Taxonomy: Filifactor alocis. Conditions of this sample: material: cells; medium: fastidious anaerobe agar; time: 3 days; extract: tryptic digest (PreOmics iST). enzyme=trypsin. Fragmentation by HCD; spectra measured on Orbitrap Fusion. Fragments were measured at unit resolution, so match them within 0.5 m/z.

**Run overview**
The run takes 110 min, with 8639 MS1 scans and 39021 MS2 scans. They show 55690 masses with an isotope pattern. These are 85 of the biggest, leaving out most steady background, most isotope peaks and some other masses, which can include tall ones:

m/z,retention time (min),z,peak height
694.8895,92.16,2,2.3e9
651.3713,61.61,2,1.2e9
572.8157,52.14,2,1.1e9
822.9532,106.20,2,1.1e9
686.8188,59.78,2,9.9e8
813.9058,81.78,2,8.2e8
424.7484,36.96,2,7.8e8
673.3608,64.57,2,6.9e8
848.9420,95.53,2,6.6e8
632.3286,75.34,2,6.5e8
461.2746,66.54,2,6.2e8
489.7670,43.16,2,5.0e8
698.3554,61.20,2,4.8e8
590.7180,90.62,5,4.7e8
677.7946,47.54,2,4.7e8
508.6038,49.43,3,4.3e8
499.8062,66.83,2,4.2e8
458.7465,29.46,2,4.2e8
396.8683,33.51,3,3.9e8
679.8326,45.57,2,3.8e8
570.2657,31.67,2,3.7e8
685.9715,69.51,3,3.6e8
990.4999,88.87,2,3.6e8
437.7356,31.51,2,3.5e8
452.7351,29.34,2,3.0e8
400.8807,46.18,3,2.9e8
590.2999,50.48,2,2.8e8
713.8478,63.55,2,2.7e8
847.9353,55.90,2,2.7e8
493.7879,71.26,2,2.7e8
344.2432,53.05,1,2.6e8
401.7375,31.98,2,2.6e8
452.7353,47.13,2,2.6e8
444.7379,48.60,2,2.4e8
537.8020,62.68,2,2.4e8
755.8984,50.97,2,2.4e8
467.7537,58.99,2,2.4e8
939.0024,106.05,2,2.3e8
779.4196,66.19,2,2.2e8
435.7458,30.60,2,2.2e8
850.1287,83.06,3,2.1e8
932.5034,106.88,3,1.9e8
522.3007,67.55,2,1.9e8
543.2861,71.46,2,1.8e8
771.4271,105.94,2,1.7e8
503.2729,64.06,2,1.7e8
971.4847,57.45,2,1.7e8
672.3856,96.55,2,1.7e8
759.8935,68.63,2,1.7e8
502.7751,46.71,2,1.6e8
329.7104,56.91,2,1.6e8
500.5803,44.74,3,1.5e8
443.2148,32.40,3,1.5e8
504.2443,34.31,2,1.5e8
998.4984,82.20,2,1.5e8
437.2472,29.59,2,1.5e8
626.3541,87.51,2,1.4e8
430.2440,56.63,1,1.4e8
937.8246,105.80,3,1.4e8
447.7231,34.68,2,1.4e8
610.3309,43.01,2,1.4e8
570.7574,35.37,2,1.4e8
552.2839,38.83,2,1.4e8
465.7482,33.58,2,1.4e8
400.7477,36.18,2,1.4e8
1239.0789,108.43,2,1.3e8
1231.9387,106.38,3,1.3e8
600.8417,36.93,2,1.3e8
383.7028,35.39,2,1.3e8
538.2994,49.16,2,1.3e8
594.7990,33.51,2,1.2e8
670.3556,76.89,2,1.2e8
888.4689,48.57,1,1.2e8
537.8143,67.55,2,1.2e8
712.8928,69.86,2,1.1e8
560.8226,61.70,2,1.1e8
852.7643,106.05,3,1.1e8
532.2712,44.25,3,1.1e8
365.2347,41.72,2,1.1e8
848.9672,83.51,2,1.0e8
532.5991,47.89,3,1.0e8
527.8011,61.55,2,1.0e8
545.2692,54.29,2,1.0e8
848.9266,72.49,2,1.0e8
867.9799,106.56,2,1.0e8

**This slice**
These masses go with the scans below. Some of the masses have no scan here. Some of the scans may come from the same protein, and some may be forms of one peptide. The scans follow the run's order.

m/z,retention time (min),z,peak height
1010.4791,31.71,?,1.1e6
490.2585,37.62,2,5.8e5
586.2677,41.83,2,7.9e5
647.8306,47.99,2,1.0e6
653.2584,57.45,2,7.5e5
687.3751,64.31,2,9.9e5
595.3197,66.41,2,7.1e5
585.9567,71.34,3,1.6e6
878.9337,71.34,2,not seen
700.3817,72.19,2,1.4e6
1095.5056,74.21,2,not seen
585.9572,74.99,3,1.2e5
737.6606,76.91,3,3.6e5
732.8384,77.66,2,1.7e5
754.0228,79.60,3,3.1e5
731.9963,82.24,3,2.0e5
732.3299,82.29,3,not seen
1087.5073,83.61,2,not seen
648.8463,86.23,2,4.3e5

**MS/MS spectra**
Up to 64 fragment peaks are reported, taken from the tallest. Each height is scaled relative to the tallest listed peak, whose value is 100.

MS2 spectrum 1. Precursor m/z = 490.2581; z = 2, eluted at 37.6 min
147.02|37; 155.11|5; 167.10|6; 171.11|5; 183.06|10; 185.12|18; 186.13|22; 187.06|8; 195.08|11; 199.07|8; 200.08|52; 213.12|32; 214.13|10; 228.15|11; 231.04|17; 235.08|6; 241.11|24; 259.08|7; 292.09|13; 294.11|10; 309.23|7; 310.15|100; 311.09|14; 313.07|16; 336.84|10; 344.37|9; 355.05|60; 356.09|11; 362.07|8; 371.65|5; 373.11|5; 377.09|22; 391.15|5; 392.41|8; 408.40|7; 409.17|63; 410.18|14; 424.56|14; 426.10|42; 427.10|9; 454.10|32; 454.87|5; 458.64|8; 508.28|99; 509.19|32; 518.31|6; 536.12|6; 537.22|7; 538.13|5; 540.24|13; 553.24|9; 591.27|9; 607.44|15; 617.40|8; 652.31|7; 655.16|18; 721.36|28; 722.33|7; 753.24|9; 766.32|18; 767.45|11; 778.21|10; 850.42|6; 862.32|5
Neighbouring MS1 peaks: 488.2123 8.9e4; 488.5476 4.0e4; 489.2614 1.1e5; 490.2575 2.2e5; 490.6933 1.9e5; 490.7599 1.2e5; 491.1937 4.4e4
Peptide matches: {"EENVVVYK": "99%"}
Protein: Uncharacterized protein (HMPREF0389_01345, D6GTA7)
Annotation: 147.02 [y1]; 231.04 [a2]; 241.11 [b2-H2O]; 259.08 [b2]; 292.09 [y2-H2O]; 310.15 [y2]; 355.05 [b3-H2O]; 373.11 [b3]; 391.15 [y3-H2O]; 409.17 [y3]; 410.18 [y3 13C]; 426.10 [y7++]; 454.10 [b4-H2O]; 508.28 [y4]; 509.19 [y4 13C]; 553.24 [b5-H2O]; 607.44 [y5]; 652.31 [b6-H2O]; 721.36 [y6]; 722.33 [y6 13C]; 850.42 [y7]

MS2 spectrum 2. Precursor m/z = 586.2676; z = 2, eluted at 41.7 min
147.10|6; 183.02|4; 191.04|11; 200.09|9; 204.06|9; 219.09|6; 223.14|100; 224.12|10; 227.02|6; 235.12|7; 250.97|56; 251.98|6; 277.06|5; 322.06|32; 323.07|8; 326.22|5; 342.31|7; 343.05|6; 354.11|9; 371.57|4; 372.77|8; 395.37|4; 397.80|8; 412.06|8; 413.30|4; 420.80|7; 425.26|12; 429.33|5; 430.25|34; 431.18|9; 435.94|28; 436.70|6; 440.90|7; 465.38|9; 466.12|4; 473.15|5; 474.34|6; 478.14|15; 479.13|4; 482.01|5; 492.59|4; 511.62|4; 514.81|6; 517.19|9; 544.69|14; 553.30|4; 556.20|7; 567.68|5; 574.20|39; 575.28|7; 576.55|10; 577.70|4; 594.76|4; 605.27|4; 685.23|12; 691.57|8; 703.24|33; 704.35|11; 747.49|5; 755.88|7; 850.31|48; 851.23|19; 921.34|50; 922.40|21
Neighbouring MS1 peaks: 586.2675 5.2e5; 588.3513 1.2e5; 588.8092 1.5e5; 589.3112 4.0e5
Peptide matches: {"SYAFEGSPEGK": "99%"}
Protein: Uncharacterized protein (HMPREF0389_01345, D6GTA7)
Annotation: 147.10 [y1]; 204.06 [y2]; 223.14 [a2]; 250.97 [b2]; 322.06 [b3]; 412.06 [y4-H2O]; 430.25 [y4]; 431.18 [y4 13C]; 517.19 [y5]; 556.20 [y6-H2O]; 574.20 [y6]; 575.28 [y6 13C]; 685.23 [y7-H2O]; 703.24 [y7]; 704.35 [y7 13C]; 850.31 [y8]; 851.23 [y8 13C]; 921.34 [y9]; 922.40 [y9 13C]

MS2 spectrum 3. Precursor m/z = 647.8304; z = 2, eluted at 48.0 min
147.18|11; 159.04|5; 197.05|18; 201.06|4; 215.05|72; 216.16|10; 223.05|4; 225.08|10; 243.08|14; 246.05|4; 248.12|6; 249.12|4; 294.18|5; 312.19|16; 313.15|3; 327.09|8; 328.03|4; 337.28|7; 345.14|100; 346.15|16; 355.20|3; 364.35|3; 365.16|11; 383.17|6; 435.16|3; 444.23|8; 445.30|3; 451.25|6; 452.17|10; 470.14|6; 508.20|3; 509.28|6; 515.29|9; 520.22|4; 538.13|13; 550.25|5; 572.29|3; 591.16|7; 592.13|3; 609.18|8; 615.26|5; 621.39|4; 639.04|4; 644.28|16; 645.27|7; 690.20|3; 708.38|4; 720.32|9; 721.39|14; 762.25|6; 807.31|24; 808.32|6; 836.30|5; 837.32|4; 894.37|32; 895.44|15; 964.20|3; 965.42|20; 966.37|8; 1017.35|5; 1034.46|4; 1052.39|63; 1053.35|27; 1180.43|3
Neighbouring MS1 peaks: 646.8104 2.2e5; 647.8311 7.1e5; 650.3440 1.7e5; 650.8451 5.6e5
Peptide matches: {"EISASYEAVPTK": "99%"}
Protein: Uncharacterized protein (HMPREF0389_01345, D6GTA7)
Annotation: 147.18 [y1]; 215.05 [a2]; 225.08 [b2-H2O]; 243.08 [b2]; 248.12 [y2]; 312.19 [b3-H2O]; 327.09 [y3-H2O]; 345.14 [y3]; 383.17 [b4-H2O]; 444.23 [y4]; 445.30 [y4 13C]; 470.14 [b5-H2O]; 515.29 [y5]; 644.28 [y6]; 645.27 [y6 13C]; 762.25 [b7-H2O]; 807.31 [y7]; 808.32 [y7 13C]; 894.37 [y8]; 895.44 [y8 13C]; 965.42 [y9]; 966.37 [y9 13C]; 1034.46 [y10-H2O]; 1052.39 [y10]; 1053.35 [y10 13C]

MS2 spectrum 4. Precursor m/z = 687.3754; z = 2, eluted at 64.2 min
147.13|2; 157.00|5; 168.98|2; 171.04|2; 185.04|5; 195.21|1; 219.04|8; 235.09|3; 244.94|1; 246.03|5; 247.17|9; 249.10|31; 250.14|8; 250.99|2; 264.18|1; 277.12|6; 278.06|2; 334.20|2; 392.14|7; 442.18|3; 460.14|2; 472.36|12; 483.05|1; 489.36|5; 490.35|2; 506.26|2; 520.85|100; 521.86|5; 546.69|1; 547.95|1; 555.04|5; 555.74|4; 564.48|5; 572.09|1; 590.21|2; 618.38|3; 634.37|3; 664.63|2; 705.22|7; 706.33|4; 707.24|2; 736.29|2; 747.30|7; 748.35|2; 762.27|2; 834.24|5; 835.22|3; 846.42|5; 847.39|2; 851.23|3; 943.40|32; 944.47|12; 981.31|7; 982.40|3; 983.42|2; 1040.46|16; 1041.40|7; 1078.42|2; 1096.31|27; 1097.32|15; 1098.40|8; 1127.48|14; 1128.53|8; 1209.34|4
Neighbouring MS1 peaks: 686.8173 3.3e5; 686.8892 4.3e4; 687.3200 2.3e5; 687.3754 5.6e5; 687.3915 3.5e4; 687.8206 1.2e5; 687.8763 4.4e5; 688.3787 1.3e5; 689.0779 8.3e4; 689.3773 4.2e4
Peptide matches: {"VFSPPVLQETTR": "99%"}
Protein: Uncharacterized protein (HMPREF0389_01345, D6GTA7)
Annotation: 157.00 [y1-H2O]; 219.04 [a2]; 247.17 [b2]; 472.36 [y8++]; 520.85 [y9++]; 747.30 [y6]; 748.35 [y6 13C]; 846.42 [y7]; 847.39 [y7 13C]; 943.40 [y8]; 944.47 [y8 13C]; 1040.46 [y9]; 1041.40 [y9 13C]; 1127.48 [y10]; 1128.53 [y10 13C]

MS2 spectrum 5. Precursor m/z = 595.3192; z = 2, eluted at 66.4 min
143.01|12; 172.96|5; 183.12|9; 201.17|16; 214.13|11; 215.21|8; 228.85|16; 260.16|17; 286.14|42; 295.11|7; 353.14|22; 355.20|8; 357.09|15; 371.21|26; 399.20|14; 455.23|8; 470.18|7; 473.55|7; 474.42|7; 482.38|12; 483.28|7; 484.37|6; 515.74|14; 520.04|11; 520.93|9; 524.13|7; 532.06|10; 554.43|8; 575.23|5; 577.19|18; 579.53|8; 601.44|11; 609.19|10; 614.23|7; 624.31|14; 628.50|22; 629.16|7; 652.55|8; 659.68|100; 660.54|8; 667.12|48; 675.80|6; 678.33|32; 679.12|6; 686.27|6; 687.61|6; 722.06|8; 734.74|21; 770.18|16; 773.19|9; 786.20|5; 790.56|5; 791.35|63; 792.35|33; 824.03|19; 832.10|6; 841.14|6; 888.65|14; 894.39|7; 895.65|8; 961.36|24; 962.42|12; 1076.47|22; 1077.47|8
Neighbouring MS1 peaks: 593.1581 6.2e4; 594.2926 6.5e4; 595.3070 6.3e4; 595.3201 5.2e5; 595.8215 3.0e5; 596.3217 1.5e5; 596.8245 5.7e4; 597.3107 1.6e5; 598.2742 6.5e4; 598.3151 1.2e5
Peptide matches: {"LDGILTSDDLK": "99%"}
Protein: Uncharacterized protein (HMPREF0389_01345, D6GTA7)
Annotation: 201.17 [a2]; 260.16 [y2]; 286.14 [b3]; 357.09 [y3-H2O]; 371.21 [a4]; 399.20 [b4]; 577.19 [y5]; 678.33 [y6]; 791.35 [y7]; 792.35 [y7 13C]; 961.36 [y9]; 962.42 [y9 13C]; 1076.47 [y10]; 1077.47 [y10 13C]

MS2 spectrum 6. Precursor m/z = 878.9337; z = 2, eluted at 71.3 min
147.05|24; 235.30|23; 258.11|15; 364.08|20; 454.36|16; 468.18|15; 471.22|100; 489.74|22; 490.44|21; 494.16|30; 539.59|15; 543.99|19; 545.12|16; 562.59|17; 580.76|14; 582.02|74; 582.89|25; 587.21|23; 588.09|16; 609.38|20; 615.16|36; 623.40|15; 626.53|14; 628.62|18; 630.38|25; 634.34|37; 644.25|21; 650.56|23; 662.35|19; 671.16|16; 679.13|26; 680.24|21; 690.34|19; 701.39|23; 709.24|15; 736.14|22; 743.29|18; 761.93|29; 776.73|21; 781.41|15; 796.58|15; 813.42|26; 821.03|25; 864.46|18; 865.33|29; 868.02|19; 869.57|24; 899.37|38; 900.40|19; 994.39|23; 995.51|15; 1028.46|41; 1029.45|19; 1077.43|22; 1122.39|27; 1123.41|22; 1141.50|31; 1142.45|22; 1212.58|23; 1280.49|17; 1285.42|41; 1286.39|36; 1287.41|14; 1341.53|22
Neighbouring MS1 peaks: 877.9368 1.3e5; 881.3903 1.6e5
Peptide matches: {"DGIEEALEHQYPNLK via the M+1 peak": "99%"}
Protein: Uncharacterized protein (HMPREF0389_01345, D6GTA7)
Annotation: 147.05 [y1]; 258.11 [a3]; 471.22 [y4]; 543.99 [b5]; 587.21 [a6]; 615.16 [b6]; 634.34 [y5]; 671.16 [y11++]; 821.03 [y14++]; 869.57 [p-H2O++]; 899.37 [y7]; 900.40 [y7 13C]; 994.39 [b9]; 995.51 [b9 13C]; 1028.46 [y8]; 1029.45 [y8 13C]; 1122.39 [b10]; 1123.41 [b10 13C]; 1141.50 [y9]; 1142.45 [y9 13C]; 1212.58 [y10]; 1285.42 [b11]; 1286.39 [b11 13C]; 1341.53 [y11]

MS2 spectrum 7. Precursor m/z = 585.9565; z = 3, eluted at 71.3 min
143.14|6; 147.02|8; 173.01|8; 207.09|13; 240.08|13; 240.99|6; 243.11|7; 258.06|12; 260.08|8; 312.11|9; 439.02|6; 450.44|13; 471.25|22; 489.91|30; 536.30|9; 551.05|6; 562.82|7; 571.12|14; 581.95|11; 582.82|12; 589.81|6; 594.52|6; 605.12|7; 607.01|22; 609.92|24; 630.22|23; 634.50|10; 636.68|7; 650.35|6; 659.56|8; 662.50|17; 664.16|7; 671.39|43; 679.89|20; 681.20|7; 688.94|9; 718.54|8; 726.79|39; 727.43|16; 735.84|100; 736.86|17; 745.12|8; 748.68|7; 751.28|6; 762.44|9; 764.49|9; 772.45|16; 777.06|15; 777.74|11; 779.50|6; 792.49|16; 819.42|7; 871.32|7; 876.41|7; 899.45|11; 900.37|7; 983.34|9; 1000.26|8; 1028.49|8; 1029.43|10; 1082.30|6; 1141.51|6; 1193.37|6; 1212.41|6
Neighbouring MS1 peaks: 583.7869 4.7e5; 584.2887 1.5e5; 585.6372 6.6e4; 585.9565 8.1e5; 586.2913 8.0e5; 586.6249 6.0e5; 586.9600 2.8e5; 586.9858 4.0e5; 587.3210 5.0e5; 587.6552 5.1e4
Peptide matches: {"DGIEEALEHQYPNLK": "99%"}
Protein: Uncharacterized protein (HMPREF0389_01345, D6GTA7)
Annotation: 147.02 [y1]; 173.01 [b2]; 243.11 [y2-NH3]; 258.06 [a3]; 260.08 [y2]; 450.44 [y7++]; 471.25 [y4]; 571.12 [y9++]; 607.01 [y10++]; 634.50 [y5 or b11-H2O++]; 662.50 [y11-H2O++]; 671.39 [y11++]; 726.79 [y12-H2O++]; 735.84 [y12++]; 748.68 [b13++]; 762.44 [y6]; 792.49 [y13++]; 899.45 [y7]; 900.37 [y7 13C]; 1028.49 [y8]; 1141.51 [y9]

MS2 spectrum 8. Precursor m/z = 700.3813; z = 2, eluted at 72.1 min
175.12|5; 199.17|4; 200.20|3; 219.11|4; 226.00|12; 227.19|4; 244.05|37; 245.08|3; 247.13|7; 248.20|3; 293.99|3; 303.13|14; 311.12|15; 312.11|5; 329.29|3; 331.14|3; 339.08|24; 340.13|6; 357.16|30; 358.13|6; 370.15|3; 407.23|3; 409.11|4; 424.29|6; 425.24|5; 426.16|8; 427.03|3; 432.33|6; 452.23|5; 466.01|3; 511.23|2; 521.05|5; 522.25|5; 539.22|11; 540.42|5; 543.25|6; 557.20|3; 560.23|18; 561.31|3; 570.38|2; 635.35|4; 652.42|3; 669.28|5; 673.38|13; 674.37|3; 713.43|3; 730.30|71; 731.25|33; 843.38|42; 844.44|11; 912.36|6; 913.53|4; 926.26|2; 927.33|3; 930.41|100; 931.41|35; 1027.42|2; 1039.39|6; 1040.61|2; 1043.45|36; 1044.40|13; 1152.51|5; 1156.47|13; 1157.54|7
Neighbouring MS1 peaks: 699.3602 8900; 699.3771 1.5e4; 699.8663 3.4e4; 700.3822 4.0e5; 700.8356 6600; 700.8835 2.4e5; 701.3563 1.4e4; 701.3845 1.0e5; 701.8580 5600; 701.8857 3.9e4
Peptide matches: {"ENLLSLGIQEQR": "99%"}
Protein: Uncharacterized protein (HMPREF0389_01345, D6GTA7)
Annotation: 175.12 [y1]; 226.00 [b2-H2O]; 244.05 [b2]; 303.13 [y2]; 339.08 [b3-H2O]; 357.16 [b3]; 358.13 [b3 13C]; 432.33 [y3]; 452.23 [b4-H2O]; 522.25 [y9++]; 539.22 [b5-H2O]; 543.25 [y4-NH3]; 557.20 [b5]; 560.23 [y4]; 561.31 [y4 13C]; 652.42 [b6-H2O]; 673.38 [y5]; 674.37 [y5 13C]; 730.30 [y6]; 731.25 [y6 13C]; 843.38 [y7]; 844.44 [y7 13C]; 912.36 [y8-H2O]; 913.53 [y8-H2O 13C]; 930.41 [y8]; 931.41 [y8 13C]; 1043.45 [y9]; 1044.40 [y9 13C]; 1156.47 [y10]; 1157.54 [y10 13C]

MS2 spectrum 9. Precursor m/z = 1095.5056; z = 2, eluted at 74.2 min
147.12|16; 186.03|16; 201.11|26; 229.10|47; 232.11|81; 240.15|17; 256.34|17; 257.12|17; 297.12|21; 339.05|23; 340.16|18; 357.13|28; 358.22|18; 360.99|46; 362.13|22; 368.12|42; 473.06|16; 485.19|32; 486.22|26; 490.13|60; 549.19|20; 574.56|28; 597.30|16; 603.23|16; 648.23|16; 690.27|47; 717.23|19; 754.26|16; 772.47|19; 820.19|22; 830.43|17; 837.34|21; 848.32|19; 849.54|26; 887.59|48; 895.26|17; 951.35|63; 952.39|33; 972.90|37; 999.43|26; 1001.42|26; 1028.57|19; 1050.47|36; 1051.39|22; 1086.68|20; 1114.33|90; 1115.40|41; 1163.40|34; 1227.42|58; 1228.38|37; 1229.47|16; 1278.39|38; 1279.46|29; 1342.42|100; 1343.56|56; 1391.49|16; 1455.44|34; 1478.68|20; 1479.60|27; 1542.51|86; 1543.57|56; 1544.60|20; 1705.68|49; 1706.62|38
Peptide matches: {"VEQGAYSLDLYNM(ox)TVEEGR": "99%"}
Protein: Uncharacterized protein (HMPREF0389_01345, D6GTA7)
Annotation: 201.11 [a2]; 229.10 [b2]; 232.11 [y2]; 339.05 [b3-H2O]; 357.13 [b3]; 360.99 [y3]; 473.06 [y4-NH3]; 485.19 [b5]; 490.13 [y4]; 648.23 [b6]; 690.27 [y6]; 717.23 [b7-H2O]; 820.19 [y7-NH3 or a8]; 830.43 [b8-H2O]; 837.34 [y7]; 848.32 [b8]; 951.35 [y8]; 952.39 [y8 13C]; 1086.68 [p-H2O++]; 1114.33 [y9]; 1115.40 [y9 13C]; 1227.42 [y10]; 1228.38 [y10 13C]; 1342.42 [y11]; 1343.56 [y11 13C]; 1455.44 [y12]; 1542.51 [y13]; 1543.57 [y13 13C]; 1705.68 [y14]; 1706.62 [y14 13C]

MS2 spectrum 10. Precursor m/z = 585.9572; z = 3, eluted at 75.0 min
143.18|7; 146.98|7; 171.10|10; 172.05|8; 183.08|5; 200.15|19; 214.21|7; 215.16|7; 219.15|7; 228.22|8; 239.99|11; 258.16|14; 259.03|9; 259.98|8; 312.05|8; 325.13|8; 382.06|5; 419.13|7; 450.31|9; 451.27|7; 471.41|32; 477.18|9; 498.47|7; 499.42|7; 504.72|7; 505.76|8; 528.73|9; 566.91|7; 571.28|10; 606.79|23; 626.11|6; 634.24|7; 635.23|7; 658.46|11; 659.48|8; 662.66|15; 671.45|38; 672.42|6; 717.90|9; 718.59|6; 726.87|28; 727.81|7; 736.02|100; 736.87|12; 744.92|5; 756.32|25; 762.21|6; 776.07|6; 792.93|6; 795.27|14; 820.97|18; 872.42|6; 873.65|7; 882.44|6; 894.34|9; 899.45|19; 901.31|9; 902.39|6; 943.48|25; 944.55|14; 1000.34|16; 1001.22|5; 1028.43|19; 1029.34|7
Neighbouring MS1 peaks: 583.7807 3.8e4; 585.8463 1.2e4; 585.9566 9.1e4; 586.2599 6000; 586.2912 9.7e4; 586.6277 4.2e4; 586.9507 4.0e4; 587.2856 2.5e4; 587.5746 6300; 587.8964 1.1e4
Same precursor as scan 7, but 4 min later. The peaks in common include that scan's y4, y7, y7++, y8, y9++, y10++, y11++ and y12++.
Peptide matches: {"DGIEEALEHQYPNLK": "99%"}
Protein: Uncharacterized protein (HMPREF0389_01345, D6GTA7)
Annotation: 146.98 [y1]; 258.16 [a3]; 450.31 [y7++]; 471.41 [y4]; 505.76 [y8-H2O++]; 528.73 [y13+++]; 571.28 [y9++]; 606.79 [y10++]; 671.45 [y11++]; 726.87 [y12-H2O++]; 736.02 [y12++]; 820.97 [y14++]; 899.45 [y7]; 1028.43 [y8]; 1029.34 [y8 13C]

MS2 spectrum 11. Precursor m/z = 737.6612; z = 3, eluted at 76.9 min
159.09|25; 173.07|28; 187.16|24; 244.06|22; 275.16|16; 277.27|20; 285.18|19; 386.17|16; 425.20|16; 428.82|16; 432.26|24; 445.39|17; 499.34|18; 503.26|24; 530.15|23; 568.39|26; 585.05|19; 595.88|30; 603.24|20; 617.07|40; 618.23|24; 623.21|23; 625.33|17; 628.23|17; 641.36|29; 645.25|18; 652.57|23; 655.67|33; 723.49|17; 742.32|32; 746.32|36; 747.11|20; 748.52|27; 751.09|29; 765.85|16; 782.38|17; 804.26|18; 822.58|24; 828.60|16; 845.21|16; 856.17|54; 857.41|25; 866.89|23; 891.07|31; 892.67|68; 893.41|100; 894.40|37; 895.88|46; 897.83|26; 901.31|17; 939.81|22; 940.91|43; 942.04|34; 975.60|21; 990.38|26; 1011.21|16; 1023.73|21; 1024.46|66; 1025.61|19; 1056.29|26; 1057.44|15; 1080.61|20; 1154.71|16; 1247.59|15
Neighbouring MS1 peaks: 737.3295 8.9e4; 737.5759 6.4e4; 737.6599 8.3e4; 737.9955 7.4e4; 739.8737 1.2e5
Peptide matches: {"M(ox)HFYFNPSNYFEVDQQK via the M+1 peak": "98%"}
Protein: Uncharacterized protein (HMPREF0389_01345, D6GTA7)
Annotation: 275.16 [y2]; 285.18 [b2]; 386.17 [y3-NH3]; 428.82 [b6++]; 432.26 [b3]; 617.07 [y5]; 742.32 [b5]; 746.32 [y6]; 856.17 [b6]; 893.41 [y7]; 894.40 [y7 13C]; 1056.29 [y8]; 1057.44 [y8 13C]

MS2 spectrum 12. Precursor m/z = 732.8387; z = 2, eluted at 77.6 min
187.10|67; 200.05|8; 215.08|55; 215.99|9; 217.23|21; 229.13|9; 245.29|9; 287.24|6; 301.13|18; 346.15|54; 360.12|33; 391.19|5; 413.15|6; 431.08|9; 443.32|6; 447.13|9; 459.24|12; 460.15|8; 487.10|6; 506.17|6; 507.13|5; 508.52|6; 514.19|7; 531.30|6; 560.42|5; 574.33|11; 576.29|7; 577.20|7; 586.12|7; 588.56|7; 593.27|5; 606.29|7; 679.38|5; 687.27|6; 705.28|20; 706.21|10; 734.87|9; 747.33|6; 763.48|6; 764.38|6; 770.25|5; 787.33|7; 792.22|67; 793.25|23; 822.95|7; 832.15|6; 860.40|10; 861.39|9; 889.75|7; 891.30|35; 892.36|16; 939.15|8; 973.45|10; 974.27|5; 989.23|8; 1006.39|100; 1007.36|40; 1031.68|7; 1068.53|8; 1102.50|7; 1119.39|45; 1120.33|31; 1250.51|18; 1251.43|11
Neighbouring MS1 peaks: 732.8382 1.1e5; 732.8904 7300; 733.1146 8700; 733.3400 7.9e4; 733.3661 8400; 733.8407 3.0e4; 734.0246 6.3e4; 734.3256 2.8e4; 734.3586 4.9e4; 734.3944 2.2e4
Peptide matches: {"DVMLDVSEENWK": "99%"}
Protein: Uncharacterized protein (HMPREF0389_01345, D6GTA7)
Annotation: 187.10 [a2]; 215.08 [b2]; 346.15 [b3]; 431.08 [a4]; 447.13 [y3]; 459.24 [b4]; 560.42 [y9++]; 574.33 [b5]; 576.29 [y4]; 687.27 [y5-H2O]; 705.28 [y5]; 706.21 [y5 13C]; 792.22 [y6]; 793.25 [y6 13C]; 891.30 [y7]; 892.36 [y7 13C]; 1006.39 [y8]; 1007.36 [y8 13C]; 1102.50 [y9-NH3]; 1119.39 [y9]; 1120.33 [y9 13C]; 1250.51 [y10]; 1251.43 [y10 13C]

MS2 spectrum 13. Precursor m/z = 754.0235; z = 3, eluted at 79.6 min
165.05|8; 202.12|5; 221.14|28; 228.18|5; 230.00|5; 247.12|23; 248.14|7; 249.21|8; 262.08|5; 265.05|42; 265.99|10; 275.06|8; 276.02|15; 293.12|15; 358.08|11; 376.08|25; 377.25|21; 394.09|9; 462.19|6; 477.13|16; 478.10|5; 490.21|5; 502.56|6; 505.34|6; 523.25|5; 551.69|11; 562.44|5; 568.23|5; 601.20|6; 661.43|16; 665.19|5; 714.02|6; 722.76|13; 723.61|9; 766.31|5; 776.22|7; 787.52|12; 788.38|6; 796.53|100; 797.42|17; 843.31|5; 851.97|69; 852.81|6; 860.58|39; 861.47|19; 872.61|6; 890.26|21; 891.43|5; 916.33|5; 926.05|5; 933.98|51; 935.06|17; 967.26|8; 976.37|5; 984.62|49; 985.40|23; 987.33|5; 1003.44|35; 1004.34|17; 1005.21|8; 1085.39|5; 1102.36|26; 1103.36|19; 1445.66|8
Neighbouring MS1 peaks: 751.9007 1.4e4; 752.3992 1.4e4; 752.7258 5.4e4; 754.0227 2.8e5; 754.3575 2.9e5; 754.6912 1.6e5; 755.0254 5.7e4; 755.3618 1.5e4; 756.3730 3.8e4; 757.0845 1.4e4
Peptide matches: {"EYTFQFDNIVLNDNREDK": "99%"}
Protein: Uncharacterized protein (HMPREF0389_01345, D6GTA7)
Annotation: 262.08 [y2]; 265.05 [a2]; 275.06 [b2-H2O]; 293.12 [b2]; 376.08 [b3-H2O]; 394.09 [b3]; 551.69 [y9++]; 661.43 [y5]; 665.19 [y11++]; 722.76 [y12++]; 776.22 [y6]; 787.52 [y13-H2O++]; 796.53 [y13++]; 860.58 [y14++]; 890.26 [y7]; 891.43 [y7 13C]; 933.98 [y15++]; 984.62 [y16++]; 1003.44 [y8]; 1004.34 [y8 13C]; 1102.36 [y9]; 1103.36 [y9 13C]

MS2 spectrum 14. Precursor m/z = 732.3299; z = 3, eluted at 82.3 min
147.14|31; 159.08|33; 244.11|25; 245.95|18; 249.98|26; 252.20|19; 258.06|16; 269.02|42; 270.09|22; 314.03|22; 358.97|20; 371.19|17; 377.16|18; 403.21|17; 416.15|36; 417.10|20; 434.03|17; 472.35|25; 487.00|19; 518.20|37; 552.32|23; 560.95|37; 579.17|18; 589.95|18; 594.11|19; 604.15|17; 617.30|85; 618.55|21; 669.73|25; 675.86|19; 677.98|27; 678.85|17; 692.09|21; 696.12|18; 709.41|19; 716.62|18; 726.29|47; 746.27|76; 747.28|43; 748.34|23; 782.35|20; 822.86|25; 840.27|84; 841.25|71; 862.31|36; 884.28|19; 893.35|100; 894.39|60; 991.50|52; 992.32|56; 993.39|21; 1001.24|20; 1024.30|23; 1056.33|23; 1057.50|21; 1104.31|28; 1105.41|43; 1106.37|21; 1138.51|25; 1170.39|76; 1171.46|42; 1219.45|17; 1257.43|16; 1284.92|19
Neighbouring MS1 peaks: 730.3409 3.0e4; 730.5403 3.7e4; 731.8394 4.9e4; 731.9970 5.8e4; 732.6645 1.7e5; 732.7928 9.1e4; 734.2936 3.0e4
Peptide matches: {"MHFYFNPSNYFEVDQQK via the M+1 peak": "99%"}
Protein: Uncharacterized protein (HMPREF0389_01345, D6GTA7)
Annotation: 147.14 [y1]; 258.06 [y2-NH3]; 269.02 [b2]; 403.21 [y3]; 416.15 [b3]; 518.20 [y4]; 579.17 [b4]; 617.30 [y5]; 677.98 [y11++]; 726.29 [b5]; 746.27 [y6]; 747.28 [y6 13C]; 840.27 [b6]; 893.35 [y7]; 894.39 [y7 13C]; 1024.30 [b8 or b16++]; 1056.33 [y8]; 1138.51 [b9]; 1170.39 [y9]; 1171.46 [y9 13C]; 1257.43 [y10]

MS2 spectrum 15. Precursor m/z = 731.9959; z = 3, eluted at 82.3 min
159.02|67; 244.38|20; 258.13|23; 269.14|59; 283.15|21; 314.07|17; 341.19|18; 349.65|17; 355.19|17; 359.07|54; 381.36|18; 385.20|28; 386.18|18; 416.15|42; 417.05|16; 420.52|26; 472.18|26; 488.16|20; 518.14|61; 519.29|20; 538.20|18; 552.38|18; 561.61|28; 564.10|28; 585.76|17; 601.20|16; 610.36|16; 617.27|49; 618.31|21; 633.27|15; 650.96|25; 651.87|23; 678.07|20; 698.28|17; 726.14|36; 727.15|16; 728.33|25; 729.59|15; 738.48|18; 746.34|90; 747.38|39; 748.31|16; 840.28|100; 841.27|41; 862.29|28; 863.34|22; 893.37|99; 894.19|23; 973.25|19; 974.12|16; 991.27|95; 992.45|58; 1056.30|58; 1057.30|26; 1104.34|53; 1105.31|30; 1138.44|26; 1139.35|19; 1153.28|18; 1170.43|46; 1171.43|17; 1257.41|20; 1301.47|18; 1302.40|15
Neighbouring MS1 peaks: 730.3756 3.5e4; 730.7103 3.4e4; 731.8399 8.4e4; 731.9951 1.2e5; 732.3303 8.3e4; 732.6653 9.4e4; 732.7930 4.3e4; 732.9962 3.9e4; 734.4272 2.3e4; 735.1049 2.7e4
Peptide matches: {"MHFYFNPSNYFEVDQQK": "99%"}
Protein: Uncharacterized protein (HMPREF0389_01345, D6GTA7)
Annotation: 258.13 [y2-NH3]; 269.14 [b2]; 385.20 [y3-H2O]; 416.15 [b3]; 417.05 [b3 13C]; 420.52 [b6++]; 518.14 [y4]; 519.29 [y4 13C]; 585.76 [y9++]; 617.27 [y5]; 618.31 [y5 13C]; 678.07 [y11++]; 698.28 [a5]; 728.33 [y6-H2O]; 746.34 [y6]; 747.38 [y6 13C]; 840.28 [b6]; 841.27 [b6 13C]; 893.37 [y7]; 894.19 [y7 13C]; 1056.30 [y8]; 1057.30 [y8 13C]; 1138.44 [b9]; 1139.35 [b9 13C]; 1170.43 [y9]; 1171.43 [y9 13C]; 1257.41 [y10]; 1301.47 [b10]; 1302.40 [b10 13C]

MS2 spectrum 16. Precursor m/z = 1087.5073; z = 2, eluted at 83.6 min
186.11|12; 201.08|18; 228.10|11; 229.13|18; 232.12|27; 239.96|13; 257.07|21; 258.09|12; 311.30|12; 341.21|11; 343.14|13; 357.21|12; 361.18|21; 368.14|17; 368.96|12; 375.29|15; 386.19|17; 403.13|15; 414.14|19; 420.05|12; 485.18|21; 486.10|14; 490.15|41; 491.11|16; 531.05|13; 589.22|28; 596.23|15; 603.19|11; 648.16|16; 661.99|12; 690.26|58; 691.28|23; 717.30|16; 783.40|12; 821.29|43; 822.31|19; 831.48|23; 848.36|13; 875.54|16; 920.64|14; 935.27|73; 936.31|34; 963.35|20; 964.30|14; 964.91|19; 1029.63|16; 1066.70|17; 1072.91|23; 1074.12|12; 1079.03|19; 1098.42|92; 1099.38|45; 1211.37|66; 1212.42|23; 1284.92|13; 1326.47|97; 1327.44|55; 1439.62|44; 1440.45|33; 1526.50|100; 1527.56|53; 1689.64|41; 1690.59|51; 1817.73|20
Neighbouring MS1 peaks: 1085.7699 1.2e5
Against scan 9, this peptide measures about 16.00 Da lighter. Shared peaks include that scan's b3, b5, b6, b8, y2, y3, y4 and y6. Moved by the same mass: scan 9's y7 to 821.29, y8 to 935.27, y9 to 1098.42, y10 to 1211.37, y11 to 1326.47.
Peptide matches: {"VEQGAYSLDLYNMTVEEGR": "99%"}
Protein: Uncharacterized protein (HMPREF0389_01345, D6GTA7)
Annotation: 201.08 [a2]; 229.13 [b2]; 232.12 [y2]; 343.14 [y3-H2O]; 357.21 [b3]; 361.18 [y3]; 386.19 [a4]; 414.14 [b4]; 485.18 [b5]; 490.15 [y4]; 491.11 [y4 13C]; 589.22 [y5]; 648.16 [b6]; 690.26 [y6]; 691.28 [y6 13C]; 717.30 [b7-H2O]; 821.29 [y7]; 822.31 [y7 13C]; 848.36 [b8]; 935.27 [y8]; 936.31 [y8 13C]; 963.35 [b9]; 964.30 [b9 13C]; 1098.42 [y9]; 1099.38 [y9 13C]; 1211.37 [y10]; 1212.42 [y10 13C]; 1326.47 [y11]; 1327.44 [y11 13C]; 1439.62 [y12]; 1440.45 [y12 13C]; 1526.50 [y13]; 1527.56 [y13 13C]; 1689.64 [y14]; 1690.59 [y14 13C]; 1817.73 [y16]

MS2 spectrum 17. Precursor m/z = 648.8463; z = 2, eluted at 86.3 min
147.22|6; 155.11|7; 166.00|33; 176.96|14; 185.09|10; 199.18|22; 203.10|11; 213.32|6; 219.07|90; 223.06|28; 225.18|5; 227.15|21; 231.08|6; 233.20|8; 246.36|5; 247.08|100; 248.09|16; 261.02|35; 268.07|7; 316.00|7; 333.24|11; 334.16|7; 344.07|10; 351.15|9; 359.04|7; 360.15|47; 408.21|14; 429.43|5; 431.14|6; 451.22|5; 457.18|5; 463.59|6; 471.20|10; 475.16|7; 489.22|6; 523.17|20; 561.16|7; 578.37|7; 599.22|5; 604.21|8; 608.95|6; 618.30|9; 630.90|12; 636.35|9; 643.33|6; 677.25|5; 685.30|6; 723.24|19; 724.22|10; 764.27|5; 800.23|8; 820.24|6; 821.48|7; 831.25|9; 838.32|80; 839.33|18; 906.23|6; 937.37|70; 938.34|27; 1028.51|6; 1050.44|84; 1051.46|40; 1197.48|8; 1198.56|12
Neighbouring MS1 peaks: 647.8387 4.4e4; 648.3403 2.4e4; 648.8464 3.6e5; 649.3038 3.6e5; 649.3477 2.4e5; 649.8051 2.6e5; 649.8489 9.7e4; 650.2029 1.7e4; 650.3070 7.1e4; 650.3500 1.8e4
Peptide matches: {"VFLVDSLDFNK": "99%"}
Protein: Uncharacterized protein (HMPREF0389_01345, D6GTA7)
Annotation: 147.22 [y1]; 219.07 [a2]; 247.08 [b2]; 261.02 [y2]; 360.15 [b3]; 408.21 [y3]; 431.14 [a4]; 523.17 [y4]; 599.22 [y10++]; 618.30 [y5-H2O]; 636.35 [y5]; 643.33 [b6-H2O]; 723.24 [y6]; 724.22 [y6 13C]; 820.24 [y7-H2O]; 838.32 [y7]; 839.33 [y7 13C]; 937.37 [y8]; 938.34 [y8 13C]; 1050.44 [y9]; 1051.46 [y9 13C]; 1197.48 [y10]

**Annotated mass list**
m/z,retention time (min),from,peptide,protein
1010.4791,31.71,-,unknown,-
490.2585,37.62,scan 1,EENVVVYK,Uncharacterized protein (D6GTA7)
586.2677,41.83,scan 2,SYAFEGSPEGK,Uncharacterized protein (D6GTA7)
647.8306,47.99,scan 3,EISASYEAVPTK,Uncharacterized protein (D6GTA7)
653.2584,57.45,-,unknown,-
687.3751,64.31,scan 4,VFSPPVLQETTR,Uncharacterized protein (D6GTA7)
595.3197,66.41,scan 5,LDGILTSDDLK,Uncharacterized protein (D6GTA7)
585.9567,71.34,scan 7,DGIEEALEHQYPNLK,Uncharacterized protein (D6GTA7)
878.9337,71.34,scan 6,DGIEEALEHQYPNLK via the M+1 peak,Uncharacterized protein (D6GTA7)
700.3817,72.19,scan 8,ENLLSLGIQEQR,Uncharacterized protein (D6GTA7)
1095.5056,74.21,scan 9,VEQGAYSLDLYNM(ox)TVEEGR,Uncharacterized protein (D6GTA7)
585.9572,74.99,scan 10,DGIEEALEHQYPNLK,Uncharacterized protein (D6GTA7)
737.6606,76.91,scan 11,M(ox)HFYFNPSNYFEVDQQK via the M+1 peak,Uncharacterized protein (D6GTA7)
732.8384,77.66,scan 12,DVMLDVSEENWK,Uncharacterized protein (D6GTA7)
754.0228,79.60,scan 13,EYTFQFDNIVLNDNREDK,Uncharacterized protein (D6GTA7)
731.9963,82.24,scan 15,MHFYFNPSNYFEVDQQK,Uncharacterized protein (D6GTA7)
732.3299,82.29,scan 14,MHFYFNPSNYFEVDQQK via the M+1 peak,Uncharacterized protein (D6GTA7)
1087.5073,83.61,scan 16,VEQGAYSLDLYNMTVEEGR,Uncharacterized protein (D6GTA7)
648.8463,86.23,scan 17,VFLVDSLDFNK,Uncharacterized protein (D6GTA7)

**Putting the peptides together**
- Scans 1, 2, 3, 4, 5, 6, 7, 8, 9, 10, 11, 12, 13, 14, 15, 16 and 17: 12 peptides of Uncharacterized protein (HMPREF0389_01345, D6GTA7). These scans cover residues 33-59, 63-81, 143-153, 156-186, 225-236, 301-346 and 404-415 of its 467 residues.